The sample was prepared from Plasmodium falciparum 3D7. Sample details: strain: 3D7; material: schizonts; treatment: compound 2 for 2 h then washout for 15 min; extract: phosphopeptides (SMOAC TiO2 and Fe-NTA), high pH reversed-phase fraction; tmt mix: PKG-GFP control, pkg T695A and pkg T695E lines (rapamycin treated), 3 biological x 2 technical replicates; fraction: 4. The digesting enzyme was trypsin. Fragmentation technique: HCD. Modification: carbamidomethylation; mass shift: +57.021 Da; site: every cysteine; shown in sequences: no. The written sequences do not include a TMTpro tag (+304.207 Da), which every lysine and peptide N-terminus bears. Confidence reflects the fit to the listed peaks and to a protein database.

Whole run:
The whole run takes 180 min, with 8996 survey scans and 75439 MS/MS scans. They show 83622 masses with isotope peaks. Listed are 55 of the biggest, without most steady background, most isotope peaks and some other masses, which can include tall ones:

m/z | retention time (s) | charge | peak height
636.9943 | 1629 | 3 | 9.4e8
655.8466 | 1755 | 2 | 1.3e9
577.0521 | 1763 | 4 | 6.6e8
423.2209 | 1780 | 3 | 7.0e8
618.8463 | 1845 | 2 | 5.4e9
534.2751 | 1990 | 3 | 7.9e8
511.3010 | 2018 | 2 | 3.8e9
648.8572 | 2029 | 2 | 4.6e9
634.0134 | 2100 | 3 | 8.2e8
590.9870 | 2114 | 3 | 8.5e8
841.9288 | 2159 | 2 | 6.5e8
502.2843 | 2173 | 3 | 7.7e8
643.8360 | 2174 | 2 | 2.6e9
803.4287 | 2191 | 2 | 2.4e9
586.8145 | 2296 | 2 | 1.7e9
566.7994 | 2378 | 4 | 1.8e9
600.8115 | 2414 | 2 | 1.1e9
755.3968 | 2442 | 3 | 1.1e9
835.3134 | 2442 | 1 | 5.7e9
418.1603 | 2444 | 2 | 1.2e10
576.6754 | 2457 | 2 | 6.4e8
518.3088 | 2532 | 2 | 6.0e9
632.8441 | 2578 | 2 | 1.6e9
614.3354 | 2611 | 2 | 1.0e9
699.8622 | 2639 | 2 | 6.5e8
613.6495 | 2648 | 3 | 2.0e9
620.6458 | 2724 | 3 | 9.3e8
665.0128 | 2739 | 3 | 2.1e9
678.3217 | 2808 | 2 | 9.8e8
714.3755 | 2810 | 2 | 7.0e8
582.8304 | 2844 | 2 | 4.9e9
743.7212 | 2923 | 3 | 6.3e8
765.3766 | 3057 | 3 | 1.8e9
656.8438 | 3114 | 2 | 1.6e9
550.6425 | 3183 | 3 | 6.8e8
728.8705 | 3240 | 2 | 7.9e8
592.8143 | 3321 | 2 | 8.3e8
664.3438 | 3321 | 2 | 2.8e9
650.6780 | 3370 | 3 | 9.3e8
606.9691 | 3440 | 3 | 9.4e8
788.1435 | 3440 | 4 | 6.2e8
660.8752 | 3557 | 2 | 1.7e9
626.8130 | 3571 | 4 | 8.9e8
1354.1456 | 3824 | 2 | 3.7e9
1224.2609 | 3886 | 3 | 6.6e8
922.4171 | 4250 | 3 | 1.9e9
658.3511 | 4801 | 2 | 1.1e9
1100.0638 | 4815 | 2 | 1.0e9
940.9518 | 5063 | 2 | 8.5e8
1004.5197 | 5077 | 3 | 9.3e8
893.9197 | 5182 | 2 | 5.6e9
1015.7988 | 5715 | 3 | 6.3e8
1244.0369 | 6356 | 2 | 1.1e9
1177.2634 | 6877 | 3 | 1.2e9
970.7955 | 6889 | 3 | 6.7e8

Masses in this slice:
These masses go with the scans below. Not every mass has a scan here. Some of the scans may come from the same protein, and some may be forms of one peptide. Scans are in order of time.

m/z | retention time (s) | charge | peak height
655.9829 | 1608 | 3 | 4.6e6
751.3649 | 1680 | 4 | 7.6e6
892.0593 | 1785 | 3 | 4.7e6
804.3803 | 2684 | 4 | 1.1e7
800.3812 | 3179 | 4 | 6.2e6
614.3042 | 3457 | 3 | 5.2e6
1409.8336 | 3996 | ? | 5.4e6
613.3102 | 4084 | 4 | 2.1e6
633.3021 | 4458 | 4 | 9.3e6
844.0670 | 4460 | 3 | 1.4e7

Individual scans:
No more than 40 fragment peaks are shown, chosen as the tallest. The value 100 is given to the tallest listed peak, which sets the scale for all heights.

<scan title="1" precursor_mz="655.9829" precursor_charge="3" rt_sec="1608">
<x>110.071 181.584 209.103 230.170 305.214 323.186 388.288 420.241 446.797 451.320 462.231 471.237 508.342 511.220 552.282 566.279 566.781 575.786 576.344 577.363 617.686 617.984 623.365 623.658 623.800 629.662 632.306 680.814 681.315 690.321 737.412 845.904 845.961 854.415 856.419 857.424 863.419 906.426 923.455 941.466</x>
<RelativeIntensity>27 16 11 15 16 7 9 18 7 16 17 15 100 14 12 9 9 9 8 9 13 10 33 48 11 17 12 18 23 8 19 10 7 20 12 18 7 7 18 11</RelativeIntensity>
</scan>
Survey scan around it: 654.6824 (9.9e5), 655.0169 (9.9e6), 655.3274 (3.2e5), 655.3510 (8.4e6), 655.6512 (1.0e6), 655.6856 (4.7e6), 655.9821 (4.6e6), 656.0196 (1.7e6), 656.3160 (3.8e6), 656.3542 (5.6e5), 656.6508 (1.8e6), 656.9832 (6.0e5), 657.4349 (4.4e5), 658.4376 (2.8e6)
Peak identities:
y2: 508.342
y3: 623.365
imm(H): 110.071
y4: 737.412
b1: 420.241
intact tag: 305.214
y1: 451.320
b5 2+: 511.220
b2: 576.344
b3-H2O 2+: 323.186
Assignment: DRSY[+79.9663]DAHNN[+0.9840]GK (prob. 0.35) or DRS[+79.9663]YDAHNNGK with an M+1 precursor (prob. 0.10)
From: phosphatidate phosphatase (PF3D7_0303200, O77317), if the peptide is right

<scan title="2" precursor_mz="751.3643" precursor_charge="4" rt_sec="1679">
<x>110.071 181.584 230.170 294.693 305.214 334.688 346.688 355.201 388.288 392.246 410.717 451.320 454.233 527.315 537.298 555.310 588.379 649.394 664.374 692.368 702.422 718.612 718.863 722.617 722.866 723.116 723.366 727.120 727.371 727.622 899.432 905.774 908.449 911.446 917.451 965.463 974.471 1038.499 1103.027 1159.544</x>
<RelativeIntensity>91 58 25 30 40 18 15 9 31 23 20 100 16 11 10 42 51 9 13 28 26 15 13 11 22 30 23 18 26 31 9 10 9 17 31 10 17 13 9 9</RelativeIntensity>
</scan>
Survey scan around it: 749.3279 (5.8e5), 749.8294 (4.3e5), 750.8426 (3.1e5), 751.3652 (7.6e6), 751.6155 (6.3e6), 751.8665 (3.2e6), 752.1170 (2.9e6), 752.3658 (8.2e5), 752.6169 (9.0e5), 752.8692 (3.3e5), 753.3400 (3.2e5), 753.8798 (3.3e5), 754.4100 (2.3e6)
Peak identities:
y1: 451.320
imm(H): 110.071
y2: 588.379
b2: 555.310
intact tag: 305.214
y2 2+: 294.693
b3: 692.368
y3: 702.422
b1: 392.246
y9 2+ iso1: 723.366
y9 2+: 722.866
b4 2+: 410.717
b5 2+: 454.233
b3 2+: 346.688
a3: 664.374
a2: 527.315
b2-H2O: 537.298
Assignment: SYHQSSS[+79.9663]LRQNEENQQNHK (prob. 0.50) or SYHQSS[+79.9663]SLRQNEENQQNHK (prob. 0.40) or SYHQS[+79.9663]SSLRQNEENQQNHK (prob. 0.05)
The doubt is over which residue is modified.
From: Uncharacterized protein (PF3D7_1461100, Q8IKM1)

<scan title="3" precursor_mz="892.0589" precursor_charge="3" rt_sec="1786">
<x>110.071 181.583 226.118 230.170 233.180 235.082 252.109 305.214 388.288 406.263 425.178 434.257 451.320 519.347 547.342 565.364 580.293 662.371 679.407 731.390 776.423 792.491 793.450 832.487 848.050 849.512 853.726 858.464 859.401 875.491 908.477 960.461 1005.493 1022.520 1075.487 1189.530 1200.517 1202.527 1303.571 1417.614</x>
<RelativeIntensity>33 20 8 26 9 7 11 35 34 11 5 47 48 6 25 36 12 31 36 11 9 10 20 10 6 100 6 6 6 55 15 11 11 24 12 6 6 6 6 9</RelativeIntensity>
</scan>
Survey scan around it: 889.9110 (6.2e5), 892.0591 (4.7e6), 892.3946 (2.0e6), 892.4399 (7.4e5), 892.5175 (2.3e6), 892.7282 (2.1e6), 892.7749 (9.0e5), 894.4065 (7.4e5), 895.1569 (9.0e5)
Peak identities:
y1: 451.320
b1: 434.257
y3: 679.407
y2: 565.364
intact tag: 305.214
imm(H): 110.071
b3: 662.371
b2: 547.342
y6: 1022.520
y4: 793.450
y5: 908.477
b7-H3PO4: 1075.487
y7 2+: 580.293
a1: 406.263
b6-H3PO4: 960.461
internal-NH: 252.109
y6-NH3: 1005.493
b4-H3PO4: 731.390
y4-NH3: 776.423
b10-H3PO4: 1417.614
p-H3PO4 3+: 859.401
b8-H3PO4: 1189.530
b9-H3PO4: 1303.571
a2: 519.347
Assignment: EIDS[+79.9663]NDDNNNHNDNNNK (prob. 0.99)
From: phosphatidate phosphatase (PF3D7_0303200, O77317)

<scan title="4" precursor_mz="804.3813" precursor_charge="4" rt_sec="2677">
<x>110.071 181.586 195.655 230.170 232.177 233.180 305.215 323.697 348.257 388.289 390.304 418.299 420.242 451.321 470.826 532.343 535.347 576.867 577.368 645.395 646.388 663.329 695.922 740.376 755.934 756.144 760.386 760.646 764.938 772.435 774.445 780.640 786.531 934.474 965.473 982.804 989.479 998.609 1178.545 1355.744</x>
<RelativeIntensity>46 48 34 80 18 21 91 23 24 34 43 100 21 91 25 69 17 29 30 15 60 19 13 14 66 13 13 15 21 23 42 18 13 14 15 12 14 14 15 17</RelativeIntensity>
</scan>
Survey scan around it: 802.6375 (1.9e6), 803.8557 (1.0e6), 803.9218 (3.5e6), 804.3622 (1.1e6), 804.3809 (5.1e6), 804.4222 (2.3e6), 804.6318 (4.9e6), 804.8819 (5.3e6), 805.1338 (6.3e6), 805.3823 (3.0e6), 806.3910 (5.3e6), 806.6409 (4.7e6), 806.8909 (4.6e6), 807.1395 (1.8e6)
Peak identities:
b1: 418.299
intact tag: 305.215
y1: 451.321
b2: 532.343
b3: 646.388
imm(H): 110.071
a1: 390.304
b4: 774.445
y3 2+: 470.826
y4 2+: 535.347
b7: 1178.545
b5: 934.474
Assignment: INNQCEDNS[+79.9663]EGDTHM[+15.9949]EGKK (prob. 0.60) or INNQCEDNSEGDT[+79.9663]HM[+15.9949]EGKK (prob. 0.35)
The doubt is over which residue is modified.
From: Regulator of initiation factor 2 (eIF2) (PF3D7_0322400, C0H485)

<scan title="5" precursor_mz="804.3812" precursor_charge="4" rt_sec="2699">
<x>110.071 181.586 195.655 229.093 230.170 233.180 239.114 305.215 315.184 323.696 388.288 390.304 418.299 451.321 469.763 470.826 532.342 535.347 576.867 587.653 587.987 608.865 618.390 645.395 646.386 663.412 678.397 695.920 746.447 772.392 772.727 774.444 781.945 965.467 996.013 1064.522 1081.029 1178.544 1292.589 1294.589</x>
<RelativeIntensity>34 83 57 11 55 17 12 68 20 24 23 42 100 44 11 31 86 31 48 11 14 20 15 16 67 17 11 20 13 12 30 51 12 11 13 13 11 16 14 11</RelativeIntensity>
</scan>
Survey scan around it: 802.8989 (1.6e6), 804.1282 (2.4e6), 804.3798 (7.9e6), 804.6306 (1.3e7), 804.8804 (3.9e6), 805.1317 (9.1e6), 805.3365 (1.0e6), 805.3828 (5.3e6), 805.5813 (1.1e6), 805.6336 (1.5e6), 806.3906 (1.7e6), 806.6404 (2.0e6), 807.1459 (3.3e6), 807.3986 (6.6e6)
Peak identities:
b1: 418.299
b2: 532.342
intact tag: 305.215
b3: 646.386
b4: 774.444
y5-CH4SO 2+: 576.867
y1: 451.321
a1: 390.304
imm(H): 110.071
y4 2+: 535.347
y3 2+: 470.826
y5 2+: 608.865
b7: 1178.544
a3: 618.390
b8: 1292.589
a4: 746.447
internal-NN: 229.093
Assignment: INNQCEDNSEGDT[+79.9663]HM[+15.9949]EGKK (prob. 0.50) or INNQCEDNS[+79.9663]EGDTHM[+15.9949]EGKK (prob. 0.50)
The doubt is over which residue is modified.
From: Regulator of initiation factor 2 (eIF2) (PF3D7_0322400, C0H485)

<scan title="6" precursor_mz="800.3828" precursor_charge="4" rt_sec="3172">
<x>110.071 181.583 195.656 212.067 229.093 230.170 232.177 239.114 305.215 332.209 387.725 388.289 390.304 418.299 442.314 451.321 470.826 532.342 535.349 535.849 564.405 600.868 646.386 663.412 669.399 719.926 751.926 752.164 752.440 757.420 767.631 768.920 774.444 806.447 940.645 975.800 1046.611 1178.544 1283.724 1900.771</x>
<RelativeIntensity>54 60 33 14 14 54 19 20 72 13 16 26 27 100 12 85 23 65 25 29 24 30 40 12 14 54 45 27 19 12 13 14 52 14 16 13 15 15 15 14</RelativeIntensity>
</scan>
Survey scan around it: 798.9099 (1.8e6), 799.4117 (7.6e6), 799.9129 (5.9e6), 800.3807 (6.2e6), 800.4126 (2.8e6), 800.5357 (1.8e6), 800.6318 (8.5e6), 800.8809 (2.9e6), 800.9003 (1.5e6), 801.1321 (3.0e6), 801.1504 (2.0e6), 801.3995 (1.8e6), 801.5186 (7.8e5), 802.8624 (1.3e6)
Peak identities:
b1: 418.299
y1: 451.321
intact tag: 305.215
b2: 532.342
imm(H): 110.071
y7 2+: 719.926
b4: 774.444
b3: 646.386
y5 2+: 600.868
y4 2+ iso1: 535.849
a1: 390.304
y4 2+: 535.349
y3 2+: 470.826
internal-TH: 239.114
y3: 940.645
b7: 1178.544
y8-NH3 2+: 768.920
internal-NN: 229.093
y6 2+: 669.399
y2 2+: 442.314
b4-NH3: 757.420
Assignment: INNQCEDNS[+79.9663]EGDTHMEGKK (prob. 0.90) or INNQCEDNSEGDT[+79.9663]HMEGKK (prob. 0.10)
The doubt is over which residue is modified.
From: Regulator of initiation factor 2 (eIF2) (PF3D7_0322400, C0H485)

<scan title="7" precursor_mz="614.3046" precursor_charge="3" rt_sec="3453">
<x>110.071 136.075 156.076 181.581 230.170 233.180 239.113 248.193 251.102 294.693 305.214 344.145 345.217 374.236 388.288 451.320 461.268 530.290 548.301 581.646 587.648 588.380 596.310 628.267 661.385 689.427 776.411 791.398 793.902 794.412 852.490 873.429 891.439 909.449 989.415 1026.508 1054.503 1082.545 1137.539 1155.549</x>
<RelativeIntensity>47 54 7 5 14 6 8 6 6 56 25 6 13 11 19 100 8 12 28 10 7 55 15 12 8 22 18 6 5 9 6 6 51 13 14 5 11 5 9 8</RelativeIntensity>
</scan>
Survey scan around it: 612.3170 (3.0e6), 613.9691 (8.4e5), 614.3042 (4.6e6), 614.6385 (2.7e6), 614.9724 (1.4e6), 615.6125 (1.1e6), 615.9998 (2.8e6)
Peak identities:
y1: 451.320
y2 2+: 294.693
y2: 588.380
imm(Y): 136.075
b6-H3PO4: 891.439
imm(H): 110.071
b3-H3PO4: 548.301
intact tag: 305.214
y3: 689.427
b5-H3PO4: 776.411
b6: 989.415
y3 2+: 345.217
b3-H2O: 628.267
b7-H3PO4: 1054.503
p-H3PO4 3+: 581.646
b8-H3PO4: 1155.549
internal-TH: 239.113
b4-H3PO4: 661.385
b2-H3PO4: 461.268
internal-LDD: 344.145
y4: 852.490
y6: 1082.545
Assignment: S[+79.9663]SSLDDYTHK (prob. 0.85) or SS[+79.9663]SLDDYTHK (prob. 0.10)
The doubt is over which residue is modified.
From: phosphatidate phosphatase (PF3D7_0303200, O77317)

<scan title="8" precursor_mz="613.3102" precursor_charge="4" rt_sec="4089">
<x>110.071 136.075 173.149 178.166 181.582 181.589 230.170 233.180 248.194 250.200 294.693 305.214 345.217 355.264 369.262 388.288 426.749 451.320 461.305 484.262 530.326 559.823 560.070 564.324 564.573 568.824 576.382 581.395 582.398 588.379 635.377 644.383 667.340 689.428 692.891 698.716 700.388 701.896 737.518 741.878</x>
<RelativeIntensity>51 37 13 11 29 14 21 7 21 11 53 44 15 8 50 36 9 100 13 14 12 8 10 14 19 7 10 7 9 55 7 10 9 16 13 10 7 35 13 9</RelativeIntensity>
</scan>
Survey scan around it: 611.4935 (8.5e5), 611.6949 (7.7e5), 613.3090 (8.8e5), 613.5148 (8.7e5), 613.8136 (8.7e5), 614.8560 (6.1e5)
Relative to scan 7, this peptide measures about 609.32 Da heavier. The peaks in common include that scan's y1, y2, y2 2+, y3 and y3 2+.
Peak identities:
y1: 451.320
y2: 588.379
y2 2+: 294.693
imm(H): 110.071
b1 2+: 369.262
intact tag: 305.214
imm(Y): 136.075
y3: 689.428
y3 2+: 345.217
y5 2+: 484.262
b1: 737.518
b3 2+: 461.305
y4 2+: 426.749
Assignment: KPSS[+79.9663]S[+79.9663]LDDYTHK (prob. 0.75) or KPS[+79.9663]S[+79.9663]SLDDYTHK (prob. 0.10) or KPS[+79.9663]SS[+79.9663]LDDYTHK (prob. 0.10)
The doubt is over which residue is modified.
From: phosphatidate phosphatase (PF3D7_0303200, O77317)

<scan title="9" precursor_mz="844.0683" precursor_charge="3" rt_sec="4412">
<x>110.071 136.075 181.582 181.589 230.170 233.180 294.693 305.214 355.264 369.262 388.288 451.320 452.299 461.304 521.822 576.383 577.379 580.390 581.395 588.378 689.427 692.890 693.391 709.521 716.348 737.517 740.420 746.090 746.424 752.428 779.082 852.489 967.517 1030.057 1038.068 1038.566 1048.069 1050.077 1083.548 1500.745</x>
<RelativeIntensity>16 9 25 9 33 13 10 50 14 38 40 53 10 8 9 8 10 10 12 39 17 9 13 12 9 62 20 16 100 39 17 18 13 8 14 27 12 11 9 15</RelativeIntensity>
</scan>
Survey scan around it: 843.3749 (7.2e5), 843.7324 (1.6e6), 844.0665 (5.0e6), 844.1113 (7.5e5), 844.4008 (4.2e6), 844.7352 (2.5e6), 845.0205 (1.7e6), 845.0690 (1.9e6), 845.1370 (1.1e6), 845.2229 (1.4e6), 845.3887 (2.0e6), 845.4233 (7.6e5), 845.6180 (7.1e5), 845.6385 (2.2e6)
Compared with scan 7, the neutral mass is about 689.29 Da heavier. Shared peaks include scan 7's y1, y2, y2 2+, y3 and y4.
Peak identities:
b1: 737.517
y1: 451.320
intact tag: 305.214
y2: 588.378
b1 2+: 369.262
y4: 852.489
y3: 689.427
imm(H): 110.071
y5: 967.517
a1: 709.521
y2 2+: 294.693
b3-H3PO4 2+: 452.299
imm(Y): 136.075
Assignment: KPS[+79.9663]S[+79.9663]S[+79.9663]LDDYTHK (prob. 0.90)
From: phosphatidate phosphatase (PF3D7_0303200, O77317)

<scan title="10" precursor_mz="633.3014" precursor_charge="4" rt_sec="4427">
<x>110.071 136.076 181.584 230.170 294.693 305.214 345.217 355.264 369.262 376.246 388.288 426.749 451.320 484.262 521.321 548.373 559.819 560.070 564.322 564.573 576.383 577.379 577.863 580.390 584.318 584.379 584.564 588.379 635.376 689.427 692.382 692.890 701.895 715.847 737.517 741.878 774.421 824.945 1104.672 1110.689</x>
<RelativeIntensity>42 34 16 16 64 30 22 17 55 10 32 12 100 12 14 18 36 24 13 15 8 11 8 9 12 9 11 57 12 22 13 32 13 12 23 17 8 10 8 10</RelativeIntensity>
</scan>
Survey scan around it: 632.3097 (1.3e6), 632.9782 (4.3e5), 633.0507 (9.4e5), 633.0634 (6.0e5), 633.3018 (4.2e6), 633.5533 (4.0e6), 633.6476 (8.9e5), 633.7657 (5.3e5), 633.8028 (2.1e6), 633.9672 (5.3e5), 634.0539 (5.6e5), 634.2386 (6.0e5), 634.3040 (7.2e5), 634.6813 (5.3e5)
The same neutral mass as scan 9, in a different charge state and at about the same time. The peaks in common include scan 9's b1, b1 2+, y1, y2, y2 2+ and y3.
Peak identities:
y1: 451.320
y2 2+: 294.693
y2: 588.379
b1 2+: 369.262
imm(H): 110.071
imm(Y): 136.076
intact tag: 305.214
b1: 737.517
y3 2+: 345.217
y3: 689.427
y4 2+: 426.749
y5 2+: 484.262
Assignment: KPS[+79.9663]S[+79.9663]S[+79.9663]LDDYTHK (prob. 0.95)
From: phosphatidate phosphatase (PF3D7_0303200, O77317)

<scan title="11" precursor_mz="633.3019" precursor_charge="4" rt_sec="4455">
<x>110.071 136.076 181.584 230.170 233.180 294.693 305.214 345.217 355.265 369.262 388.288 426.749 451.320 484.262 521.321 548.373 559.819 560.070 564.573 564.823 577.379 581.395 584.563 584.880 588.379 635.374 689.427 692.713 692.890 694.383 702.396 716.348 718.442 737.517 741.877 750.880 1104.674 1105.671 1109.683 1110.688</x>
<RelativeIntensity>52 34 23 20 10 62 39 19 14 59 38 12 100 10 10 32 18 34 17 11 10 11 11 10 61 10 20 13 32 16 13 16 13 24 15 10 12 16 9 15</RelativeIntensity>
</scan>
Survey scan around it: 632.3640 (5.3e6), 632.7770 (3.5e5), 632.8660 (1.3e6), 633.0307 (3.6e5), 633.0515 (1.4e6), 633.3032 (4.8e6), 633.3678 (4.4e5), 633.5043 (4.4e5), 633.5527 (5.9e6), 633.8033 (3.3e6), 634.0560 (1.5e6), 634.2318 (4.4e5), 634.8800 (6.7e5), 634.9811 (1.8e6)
Same precursor as scan 10 and at about the same time. Shared peaks include scan 10's b1 2+, y1, y2, y2 2+, y3, y3 2+, y4 2+ and y5 2+.
Peak identities:
y1: 451.320
y2 2+: 294.693
y2: 588.379
b1 2+: 369.262
imm(H): 110.071
intact tag: 305.214
imm(Y): 136.076
b1: 737.517
y3: 689.427
y3 2+: 345.217
y4 2+: 426.749
y5 2+: 484.262
Assignment: KPS[+79.9663]S[+79.9663]S[+79.9663]LDDYTHK (prob. 0.90)
From: phosphatidate phosphatase (PF3D7_0303200, O77317)

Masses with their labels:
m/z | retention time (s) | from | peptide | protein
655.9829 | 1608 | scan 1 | DRSY[+79.9663]DAHNN[+0.9840]GK (only a guess) | phosphatidate phosphatase (O77317), if the peptide is right
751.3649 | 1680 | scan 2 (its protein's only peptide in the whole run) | SYHQSSS[+79.9663]LRQNEENQQNHK (site uncertain) | Uncharacterized protein (Q8IKM1) (rests on one peptide)
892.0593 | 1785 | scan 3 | EIDS[+79.9663]NDDNNNHNDNNNK | phosphatidate phosphatase (O77317)
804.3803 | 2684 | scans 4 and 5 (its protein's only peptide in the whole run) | INNQCEDNS[+79.9663]EGDTHM[+15.9949]EGKK (site uncertain) | Regulator of initiation factor 2 (eIF2) (C0H485) (rests on one peptide)
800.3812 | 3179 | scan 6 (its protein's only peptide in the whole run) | INNQCEDNS[+79.9663]EGDTHMEGKK (site uncertain) | Regulator of initiation factor 2 (eIF2) (C0H485) (rests on one peptide)
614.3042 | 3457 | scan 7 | S[+79.9663]SSLDDYTHK (site uncertain) | phosphatidate phosphatase (O77317)
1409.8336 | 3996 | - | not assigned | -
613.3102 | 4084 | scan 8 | KPSS[+79.9663]S[+79.9663]LDDYTHK (site uncertain) | phosphatidate phosphatase (O77317)
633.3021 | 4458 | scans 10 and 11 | KPS[+79.9663]S[+79.9663]S[+79.9663]LDDYTHK | phosphatidate phosphatase (O77317)
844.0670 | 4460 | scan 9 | KPS[+79.9663]S[+79.9663]S[+79.9663]LDDYTHK | phosphatidate phosphatase (O77317)

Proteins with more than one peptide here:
- Scans 3, 7, 8, 9, 10 and 11: 3 peptides of phosphatidate phosphatase (PF3D7_0303200, O77317). These scans cover residues 656-684 of its 1162 residues. Scan 1 may belong here too.